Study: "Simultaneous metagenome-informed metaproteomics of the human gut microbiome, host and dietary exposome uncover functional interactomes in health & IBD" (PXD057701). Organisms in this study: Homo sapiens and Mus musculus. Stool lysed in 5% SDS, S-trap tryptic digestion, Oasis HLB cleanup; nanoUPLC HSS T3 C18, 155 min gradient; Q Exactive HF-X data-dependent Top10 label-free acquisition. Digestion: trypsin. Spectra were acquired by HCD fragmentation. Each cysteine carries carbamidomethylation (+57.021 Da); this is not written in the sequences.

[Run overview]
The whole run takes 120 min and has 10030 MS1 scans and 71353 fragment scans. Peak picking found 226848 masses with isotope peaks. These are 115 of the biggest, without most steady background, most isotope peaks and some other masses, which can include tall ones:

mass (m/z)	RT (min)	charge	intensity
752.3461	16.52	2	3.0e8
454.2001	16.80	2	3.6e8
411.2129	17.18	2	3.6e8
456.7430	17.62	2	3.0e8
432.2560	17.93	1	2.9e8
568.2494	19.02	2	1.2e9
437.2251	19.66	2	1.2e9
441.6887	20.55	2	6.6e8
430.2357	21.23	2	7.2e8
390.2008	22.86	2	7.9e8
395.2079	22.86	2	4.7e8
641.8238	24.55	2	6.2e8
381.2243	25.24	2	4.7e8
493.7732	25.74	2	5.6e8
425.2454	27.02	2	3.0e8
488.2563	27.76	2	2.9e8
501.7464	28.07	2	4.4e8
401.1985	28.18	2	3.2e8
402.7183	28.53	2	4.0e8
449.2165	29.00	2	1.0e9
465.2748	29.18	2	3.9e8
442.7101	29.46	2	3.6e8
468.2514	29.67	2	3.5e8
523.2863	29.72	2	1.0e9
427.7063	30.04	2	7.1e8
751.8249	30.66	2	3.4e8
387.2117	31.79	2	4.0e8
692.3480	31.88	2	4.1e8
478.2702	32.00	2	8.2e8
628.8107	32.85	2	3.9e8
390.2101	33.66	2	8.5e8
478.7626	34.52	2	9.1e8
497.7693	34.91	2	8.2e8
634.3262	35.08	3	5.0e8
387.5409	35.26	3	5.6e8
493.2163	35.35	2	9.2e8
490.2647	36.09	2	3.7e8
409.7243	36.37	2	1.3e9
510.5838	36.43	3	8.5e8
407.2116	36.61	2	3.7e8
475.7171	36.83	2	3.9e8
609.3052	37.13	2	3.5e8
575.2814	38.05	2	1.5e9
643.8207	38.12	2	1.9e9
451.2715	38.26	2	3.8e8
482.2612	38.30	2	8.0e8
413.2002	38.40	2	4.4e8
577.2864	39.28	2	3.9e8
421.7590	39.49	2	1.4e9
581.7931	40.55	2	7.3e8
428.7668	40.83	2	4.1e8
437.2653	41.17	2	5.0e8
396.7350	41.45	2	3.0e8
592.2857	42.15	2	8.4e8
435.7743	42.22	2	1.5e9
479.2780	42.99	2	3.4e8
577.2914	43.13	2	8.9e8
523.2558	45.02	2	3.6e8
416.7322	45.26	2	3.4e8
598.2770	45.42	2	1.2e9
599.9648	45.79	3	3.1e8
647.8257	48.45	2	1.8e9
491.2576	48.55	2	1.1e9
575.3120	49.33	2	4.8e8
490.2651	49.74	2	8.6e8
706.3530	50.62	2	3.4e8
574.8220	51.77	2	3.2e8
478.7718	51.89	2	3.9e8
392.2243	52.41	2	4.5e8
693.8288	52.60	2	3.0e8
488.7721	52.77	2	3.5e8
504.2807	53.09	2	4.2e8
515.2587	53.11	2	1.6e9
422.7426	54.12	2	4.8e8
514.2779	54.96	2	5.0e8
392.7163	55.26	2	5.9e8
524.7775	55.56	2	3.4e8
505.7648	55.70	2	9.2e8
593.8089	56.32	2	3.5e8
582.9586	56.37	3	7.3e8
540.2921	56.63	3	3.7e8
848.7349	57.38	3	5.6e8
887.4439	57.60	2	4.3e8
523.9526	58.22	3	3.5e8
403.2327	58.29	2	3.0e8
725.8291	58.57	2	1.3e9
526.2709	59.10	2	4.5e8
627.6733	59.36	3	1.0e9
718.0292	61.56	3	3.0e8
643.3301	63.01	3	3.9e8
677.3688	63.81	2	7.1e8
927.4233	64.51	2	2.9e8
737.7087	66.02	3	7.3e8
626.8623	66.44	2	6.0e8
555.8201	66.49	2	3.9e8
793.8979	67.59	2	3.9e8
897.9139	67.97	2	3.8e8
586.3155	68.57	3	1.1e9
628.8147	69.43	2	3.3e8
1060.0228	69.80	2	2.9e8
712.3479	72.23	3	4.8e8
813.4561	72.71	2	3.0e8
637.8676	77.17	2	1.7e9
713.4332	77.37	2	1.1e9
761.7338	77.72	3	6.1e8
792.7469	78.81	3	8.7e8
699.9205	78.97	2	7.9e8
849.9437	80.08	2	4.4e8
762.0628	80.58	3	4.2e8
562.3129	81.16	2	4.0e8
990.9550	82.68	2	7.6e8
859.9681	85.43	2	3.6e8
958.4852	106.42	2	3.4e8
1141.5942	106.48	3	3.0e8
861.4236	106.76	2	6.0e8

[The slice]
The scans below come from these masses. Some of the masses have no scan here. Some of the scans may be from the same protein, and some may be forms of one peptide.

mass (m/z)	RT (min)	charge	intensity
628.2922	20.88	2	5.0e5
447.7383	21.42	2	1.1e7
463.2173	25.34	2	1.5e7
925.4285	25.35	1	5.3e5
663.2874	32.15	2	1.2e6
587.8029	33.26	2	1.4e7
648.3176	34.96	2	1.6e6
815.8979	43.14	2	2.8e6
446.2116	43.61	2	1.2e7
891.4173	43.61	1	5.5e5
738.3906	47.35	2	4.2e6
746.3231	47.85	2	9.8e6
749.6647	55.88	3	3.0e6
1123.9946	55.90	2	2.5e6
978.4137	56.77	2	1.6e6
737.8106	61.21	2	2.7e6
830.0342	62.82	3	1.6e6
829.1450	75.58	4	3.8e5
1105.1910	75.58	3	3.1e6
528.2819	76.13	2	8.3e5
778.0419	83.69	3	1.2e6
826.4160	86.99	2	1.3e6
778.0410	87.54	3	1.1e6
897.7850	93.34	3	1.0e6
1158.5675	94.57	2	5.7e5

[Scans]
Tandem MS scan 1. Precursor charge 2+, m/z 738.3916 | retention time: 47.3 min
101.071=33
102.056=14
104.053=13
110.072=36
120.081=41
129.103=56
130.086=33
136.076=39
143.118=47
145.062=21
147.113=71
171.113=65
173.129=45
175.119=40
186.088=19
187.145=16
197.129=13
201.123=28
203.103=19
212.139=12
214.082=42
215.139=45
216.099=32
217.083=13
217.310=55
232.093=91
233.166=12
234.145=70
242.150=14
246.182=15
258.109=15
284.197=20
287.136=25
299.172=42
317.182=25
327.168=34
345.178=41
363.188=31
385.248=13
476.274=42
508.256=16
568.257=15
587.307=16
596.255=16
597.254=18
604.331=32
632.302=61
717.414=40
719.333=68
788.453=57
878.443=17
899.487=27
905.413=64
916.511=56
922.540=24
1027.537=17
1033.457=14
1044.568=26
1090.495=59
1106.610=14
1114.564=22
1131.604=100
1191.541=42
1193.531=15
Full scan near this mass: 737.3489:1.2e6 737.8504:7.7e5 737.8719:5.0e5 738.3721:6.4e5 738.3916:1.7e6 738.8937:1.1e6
Possible sequences: {"SGSISQQALQLESK": "very strong, 99%"}
Peak assignments: 101.071: immonium Q, 102.056: immonium E, 129.103: y1-H2O, 130.086: y1-NH3, 145.062: b2, 147.113: y1, 214.082: b3-H2O, 232.093: b3, 234.145: y2, 317.182: a4, 327.168: b4-H2O, 345.178: b4, 363.188: y3, 476.274: y4, 587.307: y5-NH3, 604.331: y5, 717.414: y6, 788.453: y7, 899.487: y8-NH3, 916.511: y8, 1027.537: y9-NH3, 1044.568: y9, 1131.604: y10

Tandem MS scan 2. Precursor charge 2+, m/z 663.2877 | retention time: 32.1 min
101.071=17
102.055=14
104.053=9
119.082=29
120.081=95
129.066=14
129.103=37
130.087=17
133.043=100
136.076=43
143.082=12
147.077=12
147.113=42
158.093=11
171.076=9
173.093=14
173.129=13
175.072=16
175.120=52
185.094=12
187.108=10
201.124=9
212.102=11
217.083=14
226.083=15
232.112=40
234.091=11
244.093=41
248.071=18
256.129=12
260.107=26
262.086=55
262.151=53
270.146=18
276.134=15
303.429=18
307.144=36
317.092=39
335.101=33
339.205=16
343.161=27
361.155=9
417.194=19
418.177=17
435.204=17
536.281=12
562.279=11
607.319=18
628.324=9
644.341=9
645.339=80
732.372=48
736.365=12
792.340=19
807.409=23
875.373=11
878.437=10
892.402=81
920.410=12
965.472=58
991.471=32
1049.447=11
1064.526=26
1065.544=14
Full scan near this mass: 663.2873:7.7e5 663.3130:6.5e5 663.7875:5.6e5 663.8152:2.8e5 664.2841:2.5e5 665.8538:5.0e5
Possible sequences: {"SSCVCSPLQCK": "very strong, 99%"}
Peak assignments: 101.071: immonium Q, 129.103: y1-H2O, 130.087: y1-NH3, 133.043: immonium C(cam), 147.077: a2, 147.113: y1, 175.072: b2, 307.144: y2, 317.092: b3-H2O, 335.101: b3, 339.205: PLQ internal, 417.194: y3-H2O, 418.177: y3-NH3, 435.204: y3, 645.339: y5, 732.372: y6, 875.373: y7-NH3, 892.402: y7, 991.471: y8

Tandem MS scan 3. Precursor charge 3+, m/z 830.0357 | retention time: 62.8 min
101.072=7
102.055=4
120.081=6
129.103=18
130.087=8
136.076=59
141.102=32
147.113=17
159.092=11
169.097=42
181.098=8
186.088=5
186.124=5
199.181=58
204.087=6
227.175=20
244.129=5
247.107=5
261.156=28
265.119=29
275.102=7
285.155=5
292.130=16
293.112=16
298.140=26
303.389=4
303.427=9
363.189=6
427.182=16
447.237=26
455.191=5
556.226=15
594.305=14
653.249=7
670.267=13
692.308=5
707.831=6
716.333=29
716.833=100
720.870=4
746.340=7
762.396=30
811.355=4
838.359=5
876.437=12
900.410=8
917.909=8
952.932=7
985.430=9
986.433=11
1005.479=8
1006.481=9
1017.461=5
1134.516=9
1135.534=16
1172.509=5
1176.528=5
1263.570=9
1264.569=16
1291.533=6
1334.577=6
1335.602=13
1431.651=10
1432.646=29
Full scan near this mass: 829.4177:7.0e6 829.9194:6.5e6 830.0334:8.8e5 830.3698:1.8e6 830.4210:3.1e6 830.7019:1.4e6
Possible sequences: {"EYYQANVESLDFEHAAEESEK": "strong, 90%"}
Peak assignments: 101.072: immonium Q, 102.055: a1, 120.081: immonium F, 129.103: y1-H2O, 130.087: y1-NH3, 136.076: immonium Y, 147.113: y1, 265.119: a2, 275.102: b2-H2O, 285.155: ANV internal, 293.112: b2, 363.189: y3, 455.191: YYQ internal, 692.308: y6, 746.340: y13++, 900.410: y8, 952.932: y17++, 1176.528: y10, 1291.533: y11

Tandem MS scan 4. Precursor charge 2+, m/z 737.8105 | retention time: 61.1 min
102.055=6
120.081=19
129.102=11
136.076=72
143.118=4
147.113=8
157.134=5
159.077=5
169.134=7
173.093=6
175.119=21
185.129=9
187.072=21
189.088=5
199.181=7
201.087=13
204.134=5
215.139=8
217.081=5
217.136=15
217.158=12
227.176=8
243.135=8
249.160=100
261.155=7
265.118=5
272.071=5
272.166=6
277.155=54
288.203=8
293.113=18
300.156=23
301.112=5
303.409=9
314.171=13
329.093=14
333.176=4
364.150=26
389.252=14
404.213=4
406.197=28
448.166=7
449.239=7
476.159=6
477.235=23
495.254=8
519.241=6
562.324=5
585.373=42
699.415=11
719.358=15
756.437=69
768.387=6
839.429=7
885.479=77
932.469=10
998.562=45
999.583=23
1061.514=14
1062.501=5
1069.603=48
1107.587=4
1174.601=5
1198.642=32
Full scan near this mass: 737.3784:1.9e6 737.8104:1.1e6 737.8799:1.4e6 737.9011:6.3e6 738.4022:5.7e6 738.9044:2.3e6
Possible sequences: {"CQ[Ammonia-loss]GFCASSVSFNK": "weak, 40%"}
Peak assignments: 120.081: immonium F, 129.102: y1-H2O, 147.113: y1, 261.155: y2, 272.071: b2, 329.093: b3, 448.166: a4, 476.159: b4, 495.254: y4, 768.387: y7, 839.429: y8

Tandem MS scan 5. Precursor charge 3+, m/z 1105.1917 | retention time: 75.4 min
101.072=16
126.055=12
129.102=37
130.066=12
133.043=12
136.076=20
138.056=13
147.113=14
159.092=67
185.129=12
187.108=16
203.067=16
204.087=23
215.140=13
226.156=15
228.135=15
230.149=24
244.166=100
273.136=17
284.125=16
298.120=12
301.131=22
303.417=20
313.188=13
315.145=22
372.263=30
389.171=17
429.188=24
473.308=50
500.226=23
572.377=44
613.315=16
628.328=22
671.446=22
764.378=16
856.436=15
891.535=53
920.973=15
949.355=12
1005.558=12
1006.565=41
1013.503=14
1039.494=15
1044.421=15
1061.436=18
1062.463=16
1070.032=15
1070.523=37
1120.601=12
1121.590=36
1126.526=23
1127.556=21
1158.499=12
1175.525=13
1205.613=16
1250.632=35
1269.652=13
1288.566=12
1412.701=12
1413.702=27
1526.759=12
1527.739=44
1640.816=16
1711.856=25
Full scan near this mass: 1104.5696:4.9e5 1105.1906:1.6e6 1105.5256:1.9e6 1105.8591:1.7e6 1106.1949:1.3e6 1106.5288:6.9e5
Possible sequences: {"VSDSCNNGNLINWQALNYEDN[Deamidated]GYVVTKPK": "very strong, 99%"}
Peak assignments: 101.072: immonium Q, 129.102: y1-H2O, 133.043: immonium C(cam), 136.076: immonium Y, 147.113: y1, 159.092: immonium W, 185.129: AL internal, 187.108: b2, 203.067: SD internal, 226.156: y2-H2O, 228.135: NL internal, 230.149: TK internal, 244.166: y2, 273.136: NW-CO internal, 284.125: b3-H2O, 301.131: NW internal, 313.188: QAL internal, 315.145: WQ internal, 372.263: y3, 389.171: b4, 429.188: NWQ internal, 473.308: y4, 500.226: NWQA internal, 572.377: y5, 671.446: y6, 764.378: y13++, 856.436: y15++, 891.535: y8, 1006.565: y9, 1013.503: y17++, 1044.421: b10-NH3, 1061.436: b10, 1070.523: y18++, 1121.590: y10, 1250.632: y11, 1288.566: b12, 1413.702: y12, 1527.739: y13, 1640.816: y14, 1711.856: y15

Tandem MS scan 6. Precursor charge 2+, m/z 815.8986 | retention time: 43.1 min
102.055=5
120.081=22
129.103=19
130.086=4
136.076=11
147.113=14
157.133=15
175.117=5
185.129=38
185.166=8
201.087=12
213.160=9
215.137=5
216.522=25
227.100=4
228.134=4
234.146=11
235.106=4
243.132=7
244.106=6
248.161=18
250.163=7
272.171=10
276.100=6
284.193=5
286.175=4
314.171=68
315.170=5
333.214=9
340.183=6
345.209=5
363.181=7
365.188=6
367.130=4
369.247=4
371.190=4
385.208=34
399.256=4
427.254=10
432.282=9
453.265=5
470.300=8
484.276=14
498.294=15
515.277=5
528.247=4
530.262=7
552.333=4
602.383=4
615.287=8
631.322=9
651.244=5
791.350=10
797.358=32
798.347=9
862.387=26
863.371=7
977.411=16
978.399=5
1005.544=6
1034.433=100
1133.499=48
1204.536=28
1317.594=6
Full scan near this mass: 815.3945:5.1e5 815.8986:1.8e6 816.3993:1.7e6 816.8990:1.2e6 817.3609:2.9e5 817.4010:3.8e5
Possible sequences: {"ADFSGM[Oxidation]SSTQGLVVSK with an M+1 precursor": "moderate, 75%"}
Peak assignments: 120.081: immonium F, 129.103: y1-H2O, 130.086: y1-NH3, 147.113: y1, 234.146: y2, 333.214: y3, 432.282: y4, 602.383: y6, 1005.544: y10

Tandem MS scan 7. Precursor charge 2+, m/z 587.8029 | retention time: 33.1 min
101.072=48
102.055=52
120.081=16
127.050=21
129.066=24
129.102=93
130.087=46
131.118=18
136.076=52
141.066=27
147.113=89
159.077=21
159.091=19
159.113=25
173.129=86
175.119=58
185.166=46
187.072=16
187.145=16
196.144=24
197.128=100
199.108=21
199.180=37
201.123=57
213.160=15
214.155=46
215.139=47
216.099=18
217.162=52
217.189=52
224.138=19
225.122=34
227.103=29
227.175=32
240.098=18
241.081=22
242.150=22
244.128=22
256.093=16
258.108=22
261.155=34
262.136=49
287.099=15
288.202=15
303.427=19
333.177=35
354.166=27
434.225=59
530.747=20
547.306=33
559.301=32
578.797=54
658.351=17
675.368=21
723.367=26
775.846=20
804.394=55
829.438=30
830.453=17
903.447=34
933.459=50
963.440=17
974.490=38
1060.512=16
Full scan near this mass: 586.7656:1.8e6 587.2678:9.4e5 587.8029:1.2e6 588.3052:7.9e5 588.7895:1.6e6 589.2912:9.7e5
Possible sequences: {"QLEEQLTADK": "very strong, 99%"}
Peak assignments: 101.072: a1, 102.055: immonium E, 129.102: y1-H2O, 130.087: y1-NH3, 147.113: y1, 214.155: a2, 224.138: b2-H2O, 225.122: b2-NH3, 242.150: b2, 244.128: y2-H2O, 262.136: y2, 333.177: y3, 354.166: b3-NH3, 434.225: y4, 547.306: y5, 578.797: prec-H2O++, 675.368: y6, 723.367: b6-H2O, 933.459: y8

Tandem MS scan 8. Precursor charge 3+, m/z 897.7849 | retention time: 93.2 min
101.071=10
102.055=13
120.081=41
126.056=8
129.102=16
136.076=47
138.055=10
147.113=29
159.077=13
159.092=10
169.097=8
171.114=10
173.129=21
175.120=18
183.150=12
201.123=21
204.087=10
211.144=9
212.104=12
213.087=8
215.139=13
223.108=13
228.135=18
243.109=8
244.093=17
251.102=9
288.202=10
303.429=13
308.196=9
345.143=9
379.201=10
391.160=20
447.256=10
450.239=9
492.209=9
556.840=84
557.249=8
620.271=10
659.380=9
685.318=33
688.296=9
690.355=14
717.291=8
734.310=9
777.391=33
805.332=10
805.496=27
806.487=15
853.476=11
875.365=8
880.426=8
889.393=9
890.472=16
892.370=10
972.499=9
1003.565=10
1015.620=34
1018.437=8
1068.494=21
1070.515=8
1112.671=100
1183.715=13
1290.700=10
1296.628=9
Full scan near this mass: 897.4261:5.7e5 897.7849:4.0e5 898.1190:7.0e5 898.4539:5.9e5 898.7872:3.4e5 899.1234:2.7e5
Possible sequences: {"ASADFQNASPMTGTEAPPLPTFSLLK": "strong, 90%"}
Peak assignments: 101.071: immonium Q, 102.055: immonium E, 120.081: immonium F, 129.102: y1-H2O, 147.113: y1, 159.077: b2, 169.097: AP internal, 173.129: SL-CO internal, 183.150: PL-CO internal, 201.123: SL internal, 211.144: PL internal, 212.104: b3-H2O, 243.109: QN internal, 308.196: PPL internal, 345.143: b4, 391.160: DFQ internal, 492.209: b5, 556.840: y10++, 620.271: b6, 659.380: PTFSLL internal, 717.291: b7-NH3, 734.310: b7, 805.496: y7, 875.365: b9-NH3, 892.370: b9, 1015.620: y9, 1112.671: y10, 1183.715: y11

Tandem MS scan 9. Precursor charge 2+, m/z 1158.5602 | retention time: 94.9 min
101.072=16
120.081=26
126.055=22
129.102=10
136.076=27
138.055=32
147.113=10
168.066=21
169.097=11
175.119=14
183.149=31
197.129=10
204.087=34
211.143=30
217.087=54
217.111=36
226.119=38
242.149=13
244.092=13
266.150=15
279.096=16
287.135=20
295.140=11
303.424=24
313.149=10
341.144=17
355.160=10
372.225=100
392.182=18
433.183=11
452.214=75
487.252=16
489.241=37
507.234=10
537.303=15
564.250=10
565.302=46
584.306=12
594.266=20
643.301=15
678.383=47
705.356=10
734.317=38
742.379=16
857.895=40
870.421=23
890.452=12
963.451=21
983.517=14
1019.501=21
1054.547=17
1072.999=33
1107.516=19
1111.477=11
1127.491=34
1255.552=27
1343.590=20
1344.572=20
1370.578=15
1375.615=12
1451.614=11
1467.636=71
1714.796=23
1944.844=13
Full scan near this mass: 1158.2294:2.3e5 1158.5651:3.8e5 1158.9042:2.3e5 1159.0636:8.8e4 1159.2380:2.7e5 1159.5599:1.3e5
Possible sequences: {"YDLPIPLEHMGMVDAFDPQK": "very strong, 99%"}
Peak assignments: 101.072: immonium Q, 120.081: immonium F, 129.102: y1-H2O, 136.076: immonium Y, 147.113: y1, 279.096: b2, 341.144: DPQ internal, 372.225: y3, 392.182: b3, 487.252: y4, 584.306: b5-H2O, 705.356: y6, 857.895: y15++, 1107.516: y10, 1375.615: y12, 1714.796: y15

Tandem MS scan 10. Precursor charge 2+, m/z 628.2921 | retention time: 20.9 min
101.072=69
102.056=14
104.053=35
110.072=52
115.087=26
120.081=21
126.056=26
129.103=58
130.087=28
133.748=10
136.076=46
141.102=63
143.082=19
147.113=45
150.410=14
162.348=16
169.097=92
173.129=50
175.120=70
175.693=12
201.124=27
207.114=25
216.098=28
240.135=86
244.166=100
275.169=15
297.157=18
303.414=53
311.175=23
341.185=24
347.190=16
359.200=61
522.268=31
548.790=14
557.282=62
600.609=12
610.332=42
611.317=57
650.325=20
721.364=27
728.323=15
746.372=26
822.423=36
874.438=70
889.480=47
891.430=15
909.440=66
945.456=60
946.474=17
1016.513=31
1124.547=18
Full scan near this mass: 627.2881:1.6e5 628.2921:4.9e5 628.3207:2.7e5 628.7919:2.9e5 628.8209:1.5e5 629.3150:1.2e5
Possible sequences: {"MSQSTAQYPSR": "very strong, 99%"}
Peak assignments: 101.072: immonium Q, 104.053: immonium M, 136.076: immonium Y, 175.120: y1, 359.200: y3, 522.268: y4, 650.325: y5, 721.364: y6, 822.423: y7, 891.430: y8-H2O, 909.440: y8, 1124.547: y10

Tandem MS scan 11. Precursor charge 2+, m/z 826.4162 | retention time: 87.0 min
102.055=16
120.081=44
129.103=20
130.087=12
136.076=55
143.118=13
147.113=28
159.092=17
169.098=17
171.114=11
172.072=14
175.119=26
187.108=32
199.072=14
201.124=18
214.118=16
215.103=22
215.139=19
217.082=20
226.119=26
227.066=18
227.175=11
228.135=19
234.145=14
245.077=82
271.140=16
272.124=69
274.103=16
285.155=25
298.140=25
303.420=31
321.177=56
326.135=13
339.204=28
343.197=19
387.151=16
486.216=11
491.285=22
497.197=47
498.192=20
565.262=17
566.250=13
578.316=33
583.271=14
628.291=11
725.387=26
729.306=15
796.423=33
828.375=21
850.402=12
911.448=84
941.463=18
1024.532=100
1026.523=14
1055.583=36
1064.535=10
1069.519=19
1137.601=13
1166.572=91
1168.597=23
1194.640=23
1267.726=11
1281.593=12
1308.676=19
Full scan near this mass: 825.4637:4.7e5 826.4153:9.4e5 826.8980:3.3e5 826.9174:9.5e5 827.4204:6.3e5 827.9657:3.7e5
Possible sequences: {"EDVNGLIDAFSGISSK": "very strong, 99%"}
Peak assignments: 102.055: a1, 120.081: immonium F, 129.103: y1-H2O, 130.087: y1-NH3, 143.118: GL-CO internal, 147.113: y1, 171.114: GL internal, 172.072: NG internal, 187.108: DV-CO internal, 201.124: IS internal, 214.118: VN internal, 215.103: DV internal, 217.082: a2, 227.066: b2-H2O, 227.175: LI internal, 234.145: y2, 245.077: b2, 271.140: VNG internal, 285.155: NGL internal, 321.177: y3, 326.135: b3-H2O, 491.285: y5, 497.197: b5-H2O, 578.316: y6, 628.291: b6, 725.387: y7, 796.423: y8, 911.448: y9, 1024.532: y10, 1194.640: y12, 1308.676: y13

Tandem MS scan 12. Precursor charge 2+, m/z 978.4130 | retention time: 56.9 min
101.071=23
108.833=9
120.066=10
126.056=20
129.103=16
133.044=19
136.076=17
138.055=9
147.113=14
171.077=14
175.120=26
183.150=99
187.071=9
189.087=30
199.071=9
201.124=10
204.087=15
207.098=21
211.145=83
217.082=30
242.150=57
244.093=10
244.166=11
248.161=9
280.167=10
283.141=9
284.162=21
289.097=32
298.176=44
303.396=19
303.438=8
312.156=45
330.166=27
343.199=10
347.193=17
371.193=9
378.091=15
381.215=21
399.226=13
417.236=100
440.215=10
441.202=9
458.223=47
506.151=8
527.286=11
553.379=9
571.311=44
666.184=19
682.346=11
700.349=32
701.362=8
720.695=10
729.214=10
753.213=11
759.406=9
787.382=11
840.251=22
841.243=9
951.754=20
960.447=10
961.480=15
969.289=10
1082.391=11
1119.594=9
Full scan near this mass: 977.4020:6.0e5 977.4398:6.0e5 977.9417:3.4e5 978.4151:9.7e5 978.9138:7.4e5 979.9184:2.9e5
Possible sequences: {"DTLQLESSCGCCQPLST": "very strong, 99%"}
Peak assignments: 101.071: immonium Q, 120.066: y1, 133.044: immonium C(cam), 189.087: a2, 199.071: b2-H2O, 207.098: y2, 217.082: b2, 280.167: PLS-H2O internal, 298.176: PLS internal, 312.156: b3-H2O, 330.166: b3, 343.199: TLQ internal, 371.193: QLE internal, 378.091: CGC internal, 399.226: y4-H2O, 417.236: y4, 440.215: b4-H2O, 441.202: b4-NH3, 458.223: b4, 506.151: GCCQ internal, 527.286: y5-H2O, 571.311: b5, 682.346: b6-H2O, 700.349: b6, 787.382: b7, 1082.391: y9

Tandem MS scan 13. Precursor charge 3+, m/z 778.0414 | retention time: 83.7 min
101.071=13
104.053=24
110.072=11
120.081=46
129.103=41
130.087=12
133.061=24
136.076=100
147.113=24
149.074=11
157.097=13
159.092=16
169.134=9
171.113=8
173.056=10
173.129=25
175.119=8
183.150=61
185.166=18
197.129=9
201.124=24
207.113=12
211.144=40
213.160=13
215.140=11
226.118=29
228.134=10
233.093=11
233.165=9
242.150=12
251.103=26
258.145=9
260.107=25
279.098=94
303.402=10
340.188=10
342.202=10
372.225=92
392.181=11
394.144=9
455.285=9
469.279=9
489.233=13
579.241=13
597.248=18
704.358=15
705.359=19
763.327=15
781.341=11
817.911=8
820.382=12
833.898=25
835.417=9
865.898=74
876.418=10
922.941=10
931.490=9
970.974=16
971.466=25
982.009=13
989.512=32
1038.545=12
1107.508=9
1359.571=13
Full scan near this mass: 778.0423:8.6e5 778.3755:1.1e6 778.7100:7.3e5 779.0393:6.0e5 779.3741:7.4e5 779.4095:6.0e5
Relative to scan 9, this peptide measures about 16.00 Da heavier. Recurring here: that scan's b2, b3, y1, y3, y6 and y10. Moved by the same mass, divided by the ion's charge: scan 9's y15++ to 865.898.
Possible sequences: {"YDLPIPLEHM[Oxidation]GMVDAFDPQK": "moderate, 80%", "YDLPIPLEHMGM[Oxidation]VDAFDPQK": "very weak, 10%"}
The fragments leave the site open.
Peak assignments (first sequence): 101.071: immonium Q, 104.053: immonium M, 110.072: immonium H, 120.081: immonium F, 129.103: y1-H2O, 130.087: y1-NH3, 136.076: immonium Y, 147.113: y1, 183.150: LP-CO internal, 211.144: LP internal, 226.118: PQ internal, 251.103: a2, 258.145: y2-NH3, 279.098: b2, 340.188: PLE internal, 372.225: y3, 392.181: b3, 489.233: b4, 705.359: y6, 820.382: y7, 833.898: y15-CH4SO++, 865.898: y15++, 970.974: y17++, 1107.508: y10

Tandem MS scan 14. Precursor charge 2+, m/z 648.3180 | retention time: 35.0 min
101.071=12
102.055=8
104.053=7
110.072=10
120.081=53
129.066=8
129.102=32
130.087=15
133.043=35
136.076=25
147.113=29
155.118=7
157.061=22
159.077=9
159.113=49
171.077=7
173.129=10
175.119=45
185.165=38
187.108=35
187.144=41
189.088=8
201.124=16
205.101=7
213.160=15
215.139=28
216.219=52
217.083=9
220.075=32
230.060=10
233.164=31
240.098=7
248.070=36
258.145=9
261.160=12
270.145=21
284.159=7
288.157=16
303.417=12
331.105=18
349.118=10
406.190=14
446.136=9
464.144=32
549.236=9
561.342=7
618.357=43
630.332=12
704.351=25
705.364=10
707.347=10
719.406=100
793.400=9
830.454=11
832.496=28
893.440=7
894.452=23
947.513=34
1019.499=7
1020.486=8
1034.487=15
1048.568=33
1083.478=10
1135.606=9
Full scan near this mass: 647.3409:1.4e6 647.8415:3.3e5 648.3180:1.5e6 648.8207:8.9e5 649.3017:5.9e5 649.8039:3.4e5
Possible sequences: {"CSTDITGTSVVR": "very strong, 99%"}
Peak assignments: 133.043: a1, 175.119: y1, 220.075: a2, 230.060: b2-H2O, 248.070: b2, 270.145: TSV-H2O internal, 288.157: TSV internal, 331.105: b3-H2O, 349.118: b3, 446.136: b4-H2O, 464.144: b4, 561.342: y5, 618.357: y6, 719.406: y7, 832.496: y8, 947.513: y9, 1048.568: y10, 1135.606: y11

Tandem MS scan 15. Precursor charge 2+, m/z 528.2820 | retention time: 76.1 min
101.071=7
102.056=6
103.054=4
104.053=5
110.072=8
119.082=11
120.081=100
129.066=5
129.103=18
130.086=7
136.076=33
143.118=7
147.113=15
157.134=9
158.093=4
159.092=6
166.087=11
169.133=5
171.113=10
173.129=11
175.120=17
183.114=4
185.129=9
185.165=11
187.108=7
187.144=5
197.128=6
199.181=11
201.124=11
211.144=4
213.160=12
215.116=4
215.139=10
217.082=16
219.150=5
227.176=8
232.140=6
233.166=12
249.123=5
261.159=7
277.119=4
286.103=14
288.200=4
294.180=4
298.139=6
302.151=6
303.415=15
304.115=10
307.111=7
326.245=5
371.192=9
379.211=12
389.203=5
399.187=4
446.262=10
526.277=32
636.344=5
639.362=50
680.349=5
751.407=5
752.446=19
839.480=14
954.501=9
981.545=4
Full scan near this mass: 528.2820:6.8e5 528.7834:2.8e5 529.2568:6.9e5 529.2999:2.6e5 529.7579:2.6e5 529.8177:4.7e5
Possible sequences: {"TS[Formyl]SILFFGR": "moderate, 65%", "[Formyl]-TSSILFFGR": "very weak, 20%"}
The fragments leave the site open.
Peak assignments (first sequence): 120.081: immonium F, 158.093: y1-NH3, 173.129: SI-CO internal, 175.120: y1, 183.114: SI-H2O internal, 199.181: IL-CO internal, 201.124: SI internal, 215.116: y2-NH3, 217.082: b2, 227.176: IL internal, 232.140: y2, 233.166: LF-CO internal, 261.159: LF internal, 286.103: b3-H2O, 304.115: b3, 379.211: y3, 399.187: b4-H2O, 526.277: y4, 639.362: y5, 752.446: y6, 839.480: y7, 954.501: y8

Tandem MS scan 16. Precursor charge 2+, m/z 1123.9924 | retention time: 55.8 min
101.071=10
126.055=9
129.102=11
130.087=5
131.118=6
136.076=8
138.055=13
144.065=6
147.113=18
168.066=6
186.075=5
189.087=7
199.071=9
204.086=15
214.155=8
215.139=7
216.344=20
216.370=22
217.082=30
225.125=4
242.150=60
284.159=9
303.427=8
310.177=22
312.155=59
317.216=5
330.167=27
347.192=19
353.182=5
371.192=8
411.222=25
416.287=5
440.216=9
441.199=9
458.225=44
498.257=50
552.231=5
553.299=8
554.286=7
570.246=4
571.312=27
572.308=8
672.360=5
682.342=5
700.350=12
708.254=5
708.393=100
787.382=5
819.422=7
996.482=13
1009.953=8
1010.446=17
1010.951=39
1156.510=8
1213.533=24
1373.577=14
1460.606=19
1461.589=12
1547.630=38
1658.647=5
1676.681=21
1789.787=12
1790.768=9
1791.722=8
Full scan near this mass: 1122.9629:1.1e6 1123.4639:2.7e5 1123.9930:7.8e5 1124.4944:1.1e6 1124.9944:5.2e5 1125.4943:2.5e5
Relative to scan 12, this peptide measures about 291.16 Da heavier. Recurring here: that scan's b2, b3, b4, b5, b6 and b7. Moved by the same mass: that scan's y1 to 411.222 (y3 here), y2 to 498.257 (y4 here), y4 to 708.393 (y6 here), y9 to 1373.577 (y11 here).
Possible sequences: {"DTLQLESSCGCCQPLSTYK": "very strong, 99%"}
Peak assignments: 101.071: immonium Q, 129.102: y1-H2O, 130.087: y1-NH3, 136.076: immonium Y, 147.113: y1, 189.087: a2, 199.071: b2-H2O, 214.155: LQ-CO internal, 215.139: TL internal, 217.082: b2, 242.150: LQ internal, 310.177: y2, 312.155: b3-H2O, 330.167: b3, 353.182: QLE-H2O internal, 371.192: QLE internal, 411.222: y3, 440.216: b4-H2O, 441.199: b4-NH3, 458.225: b4, 498.257: y4, 553.299: b5-H2O, 554.286: b5-NH3, 570.246: y9-NH3++, 571.312: b5, 672.360: a6, 682.342: b6-H2O, 700.350: b6, 708.393: y6, 787.382: b7, 819.422: y7-NH3, 996.482: y8, 1156.510: y9, 1213.533: y10, 1373.577: y11, 1460.606: y12, 1547.630: y13, 1658.647: y14-H2O, 1676.681: y14

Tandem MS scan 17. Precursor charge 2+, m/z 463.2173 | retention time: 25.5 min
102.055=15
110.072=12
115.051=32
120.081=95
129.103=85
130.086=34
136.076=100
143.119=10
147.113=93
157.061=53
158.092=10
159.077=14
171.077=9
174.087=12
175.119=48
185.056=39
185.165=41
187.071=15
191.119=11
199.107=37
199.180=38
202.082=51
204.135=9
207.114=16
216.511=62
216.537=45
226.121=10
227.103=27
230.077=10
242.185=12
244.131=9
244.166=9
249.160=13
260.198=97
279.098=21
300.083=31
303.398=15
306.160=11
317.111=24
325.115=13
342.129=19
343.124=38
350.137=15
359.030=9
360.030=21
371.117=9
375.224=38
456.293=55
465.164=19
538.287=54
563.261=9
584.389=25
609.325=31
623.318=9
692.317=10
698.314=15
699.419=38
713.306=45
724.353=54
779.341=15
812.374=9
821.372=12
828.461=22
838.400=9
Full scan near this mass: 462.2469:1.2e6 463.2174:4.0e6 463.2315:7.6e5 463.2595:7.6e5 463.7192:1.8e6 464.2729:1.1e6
Possible sequences: {"SNDAYDLK": "very strong, 99%"}
Peak assignments: 129.103: y1-H2O, 130.086: y1-NH3, 136.076: immonium Y, 147.113: y1, 174.087: a2, 185.056: b2-NH3, 202.082: b2, 242.185: y2-H2O, 260.198: y2, 300.083: b3-NH3, 317.111: b3, 350.137: DAY internal, 371.117: b4-NH3, 375.224: y3, 465.164: DAYD internal, 538.287: y4, 609.325: y5, 724.353: y6, 821.372: y7-NH3, 838.400: y7

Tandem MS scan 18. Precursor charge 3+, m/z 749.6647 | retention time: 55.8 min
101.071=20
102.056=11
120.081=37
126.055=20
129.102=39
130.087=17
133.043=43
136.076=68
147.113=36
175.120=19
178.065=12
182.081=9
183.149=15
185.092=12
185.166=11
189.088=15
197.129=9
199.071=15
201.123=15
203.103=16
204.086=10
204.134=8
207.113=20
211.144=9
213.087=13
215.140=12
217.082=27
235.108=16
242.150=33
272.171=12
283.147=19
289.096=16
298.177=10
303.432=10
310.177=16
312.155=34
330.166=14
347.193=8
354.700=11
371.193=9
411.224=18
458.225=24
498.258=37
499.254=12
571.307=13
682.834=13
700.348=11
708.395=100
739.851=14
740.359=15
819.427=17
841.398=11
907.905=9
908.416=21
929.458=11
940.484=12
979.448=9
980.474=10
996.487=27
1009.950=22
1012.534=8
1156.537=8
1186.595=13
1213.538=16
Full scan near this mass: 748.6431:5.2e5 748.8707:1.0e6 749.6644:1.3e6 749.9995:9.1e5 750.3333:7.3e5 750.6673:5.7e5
Same neutral mass as scan 16, at another charge and at about the same time. The peaks in common include scan 16's b6, y1, y2, y3, y4, y6, y8 and y10.
Possible sequences: {"DTLQLESSCGCCQPLSTYK": "very strong, 99%"}
Peak assignments: 101.071: immonium Q, 102.056: immonium E, 129.102: y1-H2O, 130.087: y1-NH3, 133.043: immonium C(cam), 136.076: immonium Y, 147.113: y1, 183.149: PL-CO internal, 189.088: a2, 197.129: TL-H2O internal, 199.071: b2-H2O, 201.123: LS internal, 211.144: PL internal, 215.140: TL internal, 217.082: b2, 242.150: LQ internal, 289.096: CQ internal, 298.177: PLS internal, 310.177: y2, 312.155: b3-H2O, 330.166: b3, 354.700: y6++, 371.193: QLE internal, 411.224: y3, 458.225: b4, 498.258: y4, 571.307: b5, 700.348: b6, 708.395: y6, 819.427: y7-NH3, 979.448: y8-NH3, 996.487: y8, 1213.538: y10

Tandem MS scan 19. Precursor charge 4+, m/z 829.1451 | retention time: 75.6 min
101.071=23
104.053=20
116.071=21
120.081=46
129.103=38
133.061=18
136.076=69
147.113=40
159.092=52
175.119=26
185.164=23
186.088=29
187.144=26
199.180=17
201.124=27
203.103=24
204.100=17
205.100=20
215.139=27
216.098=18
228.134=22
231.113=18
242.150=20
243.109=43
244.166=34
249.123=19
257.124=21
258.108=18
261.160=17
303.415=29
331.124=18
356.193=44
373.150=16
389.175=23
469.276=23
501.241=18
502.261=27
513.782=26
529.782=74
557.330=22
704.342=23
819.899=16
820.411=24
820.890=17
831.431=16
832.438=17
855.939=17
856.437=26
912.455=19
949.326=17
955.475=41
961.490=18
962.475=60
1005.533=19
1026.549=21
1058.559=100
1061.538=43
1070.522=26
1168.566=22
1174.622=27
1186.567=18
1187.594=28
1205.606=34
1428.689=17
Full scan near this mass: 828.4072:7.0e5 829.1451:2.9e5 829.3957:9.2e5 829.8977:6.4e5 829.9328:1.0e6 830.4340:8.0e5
Possible sequences: {"VSDSCNN[Deamidated]GNLINWQALNYEDNGYVVTKPK": "very weak, 25%", "VSDSCNNGNLIN[Deamidated]WQALNYEDNGYVVTKPK": "very weak, 15%", "VSDSCNNGNLINWQALNYEDN[Deamidated]GYVVTKPK": "very weak, 5%", "VSDSCNNGN[Deamidated]LINWQALNYEDNGYVVTKPK": "very weak, 5%"}
The fragments leave the site open.
Peak assignments (first sequence): 101.071: immonium Q, 129.103: y1-H2O, 136.076: immonium Y, 147.113: y1, 159.092: immonium W, 244.166: y2, 820.411: y14++, 855.939: y15++, 856.437: y15++ iso1, 949.326: b9

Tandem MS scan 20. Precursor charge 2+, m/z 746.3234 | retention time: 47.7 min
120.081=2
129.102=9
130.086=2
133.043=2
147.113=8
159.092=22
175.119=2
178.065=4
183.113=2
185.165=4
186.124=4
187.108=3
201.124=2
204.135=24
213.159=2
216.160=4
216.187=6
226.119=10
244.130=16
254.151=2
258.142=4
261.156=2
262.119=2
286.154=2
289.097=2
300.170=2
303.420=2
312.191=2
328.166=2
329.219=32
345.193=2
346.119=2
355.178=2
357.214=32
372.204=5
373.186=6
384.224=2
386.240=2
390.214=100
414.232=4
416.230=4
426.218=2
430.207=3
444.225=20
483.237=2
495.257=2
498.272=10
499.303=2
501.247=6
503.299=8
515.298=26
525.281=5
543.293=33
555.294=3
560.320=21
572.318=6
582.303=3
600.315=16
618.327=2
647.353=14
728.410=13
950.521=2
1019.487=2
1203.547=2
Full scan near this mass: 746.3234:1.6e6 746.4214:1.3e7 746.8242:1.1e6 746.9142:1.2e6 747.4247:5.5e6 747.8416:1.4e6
Possible sequences: {"CQGFCASSVSFNK": "strong, 90%"}
Peak assignments: 120.081: immonium F, 129.102: y1-H2O, 130.086: y1-NH3, 133.043: a1, 147.113: y1, 244.130: y2-NH3, 261.156: y2, 289.097: b2, 346.119: b3, 390.214: y3-H2O, 495.257: y4, 1203.547: y11

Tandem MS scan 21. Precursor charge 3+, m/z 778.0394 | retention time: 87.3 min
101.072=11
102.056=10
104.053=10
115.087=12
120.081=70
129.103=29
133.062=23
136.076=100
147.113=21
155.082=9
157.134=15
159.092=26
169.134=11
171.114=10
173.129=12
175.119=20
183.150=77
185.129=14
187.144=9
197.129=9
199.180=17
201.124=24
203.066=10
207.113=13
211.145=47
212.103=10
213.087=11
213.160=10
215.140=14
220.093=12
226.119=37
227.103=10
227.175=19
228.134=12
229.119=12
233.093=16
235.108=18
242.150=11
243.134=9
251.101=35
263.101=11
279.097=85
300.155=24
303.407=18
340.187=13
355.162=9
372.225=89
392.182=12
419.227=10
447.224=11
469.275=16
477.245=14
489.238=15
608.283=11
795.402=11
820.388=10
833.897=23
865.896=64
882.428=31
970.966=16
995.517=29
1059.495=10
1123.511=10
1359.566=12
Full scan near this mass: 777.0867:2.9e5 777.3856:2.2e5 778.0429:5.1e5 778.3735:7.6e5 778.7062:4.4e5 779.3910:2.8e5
Against scan 9, this peptide measures about 15.99 Da heavier. The peaks in common include scan 9's b2, b3, y1 and y3. Moved by the same mass, divided by the ion's charge: scan 9's y10 to 1123.511, y15++ to 865.896.
Possible sequences: {"YDLPIPLEHMGM[Oxidation]VDAFDPQK": "strong, 85%"}
Peak assignments: 101.072: immonium Q, 102.056: immonium E, 104.053: immonium M, 120.081: immonium F, 129.103: y1-H2O, 136.076: immonium Y, 147.113: y1, 251.101: a2, 279.097: b2, 340.187: PLE internal, 372.225: y3, 392.182: b3, 477.245: PLEH internal, 489.238: b4, 820.388: y7, 833.897: y15-CH4SO++, 865.896: y15++, 970.966: y17++, 1123.511: y10

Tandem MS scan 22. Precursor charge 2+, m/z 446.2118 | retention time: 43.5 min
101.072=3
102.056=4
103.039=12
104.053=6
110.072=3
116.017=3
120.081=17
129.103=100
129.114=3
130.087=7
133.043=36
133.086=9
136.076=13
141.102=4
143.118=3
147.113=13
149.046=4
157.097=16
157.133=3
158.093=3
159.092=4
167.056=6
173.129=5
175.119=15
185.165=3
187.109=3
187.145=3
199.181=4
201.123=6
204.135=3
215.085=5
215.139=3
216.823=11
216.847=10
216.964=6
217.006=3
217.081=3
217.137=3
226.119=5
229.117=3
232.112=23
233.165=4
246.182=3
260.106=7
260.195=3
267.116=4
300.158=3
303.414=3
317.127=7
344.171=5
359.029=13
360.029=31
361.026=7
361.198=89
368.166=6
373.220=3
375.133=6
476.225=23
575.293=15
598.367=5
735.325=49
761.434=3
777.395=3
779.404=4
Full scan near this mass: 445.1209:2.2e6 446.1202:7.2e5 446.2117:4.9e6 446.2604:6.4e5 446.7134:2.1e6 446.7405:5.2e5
Possible sequences: {"GVCVDWR": "very strong, 98%"}
Peak assignments: 129.103: a2, 129.114: immonium R, 133.043: immonium C(cam), 157.097: b2, 158.093: y1-NH3, 159.092: immonium W, 175.119: y1, 232.112: VC-CO internal, 260.106: VC internal, 317.127: b3, 344.171: y2-NH3, 361.198: y2, 368.166: y5++, 375.133: CVD internal, 476.225: y3, 575.293: y4, 735.325: y5

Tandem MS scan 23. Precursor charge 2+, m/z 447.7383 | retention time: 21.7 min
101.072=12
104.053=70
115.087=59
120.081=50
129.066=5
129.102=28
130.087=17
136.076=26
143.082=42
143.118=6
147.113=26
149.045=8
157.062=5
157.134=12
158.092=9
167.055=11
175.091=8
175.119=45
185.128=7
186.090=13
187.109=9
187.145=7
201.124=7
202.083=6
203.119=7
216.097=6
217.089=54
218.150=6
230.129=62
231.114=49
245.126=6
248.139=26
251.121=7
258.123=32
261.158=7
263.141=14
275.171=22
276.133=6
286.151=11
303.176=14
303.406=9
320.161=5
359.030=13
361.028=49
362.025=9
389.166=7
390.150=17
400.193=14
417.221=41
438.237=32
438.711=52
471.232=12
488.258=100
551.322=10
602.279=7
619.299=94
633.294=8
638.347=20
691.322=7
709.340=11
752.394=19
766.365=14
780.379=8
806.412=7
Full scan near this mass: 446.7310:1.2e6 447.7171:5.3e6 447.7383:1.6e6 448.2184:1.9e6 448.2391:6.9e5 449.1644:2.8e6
Possible sequences: {"AANSIYGAK": "very strong, 99%"}
Peak assignments: 115.087: a2, 129.102: y1-H2O, 130.087: y1-NH3, 136.076: immonium Y, 143.082: b2, 147.113: y1, 201.124: y2-NH3, 218.150: y2, 275.171: y3, 438.237: y4, 551.322: y5, 638.347: y6, 752.394: y7, 806.412: y8-NH3

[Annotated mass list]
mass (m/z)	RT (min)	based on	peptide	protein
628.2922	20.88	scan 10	MSQSTAQYPSR	Clca3b
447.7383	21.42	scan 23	AANSIYGAK	Scca2
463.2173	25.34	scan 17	SNDAYDLK	Scca2
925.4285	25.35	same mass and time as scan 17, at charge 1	SNDAYDLK	Scca2
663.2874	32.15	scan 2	SSCVCSPLQCK	Muc6
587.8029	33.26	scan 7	QLEEQLTADK	Scca2
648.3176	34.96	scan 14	CSTDITGTSVVR	Clca3b
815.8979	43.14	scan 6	ADFSGM[Oxidation]SSTQGLVVSK with an M+1 precursor (uncertain)	Scca2, if the peptide is right
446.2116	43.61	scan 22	GVCVDWR	Muc6 (or a close relative)
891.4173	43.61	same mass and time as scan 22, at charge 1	GVCVDWR	Muc6 (or a close relative)
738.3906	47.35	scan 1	SGSISQQALQLESK	Clca3b
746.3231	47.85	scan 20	CQGFCASSVSFNK	Muc6
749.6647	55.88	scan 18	DTLQLESSCGCCQPLSTYK	Muc6
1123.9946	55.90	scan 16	DTLQLESSCGCCQPLSTYK	Muc6
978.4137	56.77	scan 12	DTLQLESSCGCCQPLST	Muc6
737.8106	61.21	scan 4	CQ[Ammonia-loss]GFCASSVSFNK (only a guess)	Muc6, if the peptide is right
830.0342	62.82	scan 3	EYYQANVESLDFEHAAEESEK	Scca2
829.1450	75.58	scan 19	VSDSCNN[Deamidated]GNLINWQALNYEDNGYVVTKPK (only a guess)	Mptx1, if the peptide is right
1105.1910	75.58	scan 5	VSDSCNNGNLINWQALNYEDN[Deamidated]GYVVTKPK	Mptx1
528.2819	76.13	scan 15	TS[Formyl]SILFFGR (site uncertain)	Scca2
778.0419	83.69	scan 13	YDLPIPLEHM[Oxidation]GMVDAFDPQK (site uncertain)	Scca2
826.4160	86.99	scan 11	EDVNGLIDAFSGISSK	Clca3b
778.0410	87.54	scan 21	YDLPIPLEHMGM[Oxidation]VDAFDPQK	Scca2
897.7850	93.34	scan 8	ASADFQNASPMTGTEAPPLPTFSLLK	Clca3b
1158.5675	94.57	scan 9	YDLPIPLEHMGMVDAFDPQK	Scca2

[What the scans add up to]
- Scans 1, 8, 10, 11 and 14: 5 peptides of Chloride channel accessory 3B (Clca3b, E9PUL3, Mus musculus). These scans cover residues 187-198, 278-303, 467-496 and 607-617 of its 1044 residues.
- Scans 2, 12, 16, 18, 20 and 22: 5 peptides of Mucin-6 (Muc6, Q80T03, Mus musculus). These scans cover residues 1158-1164, 2783-2814 and 2839-2849 of its 2850 residues. 1 of the peptides could also come from a close relative. Scan 4 may belong here too.
- Scans 3, 7, 9, 13, 15, 17, 21 and 23: 6 peptides of Squamous cell carcinoma antigen 2 (Scca2, Q9Z2G2, Mus musculus). These scans cover residues 93-109, 123-143, 254-263, 291-310 and 376-384 of its 388 residues. Scan 6 may belong here too.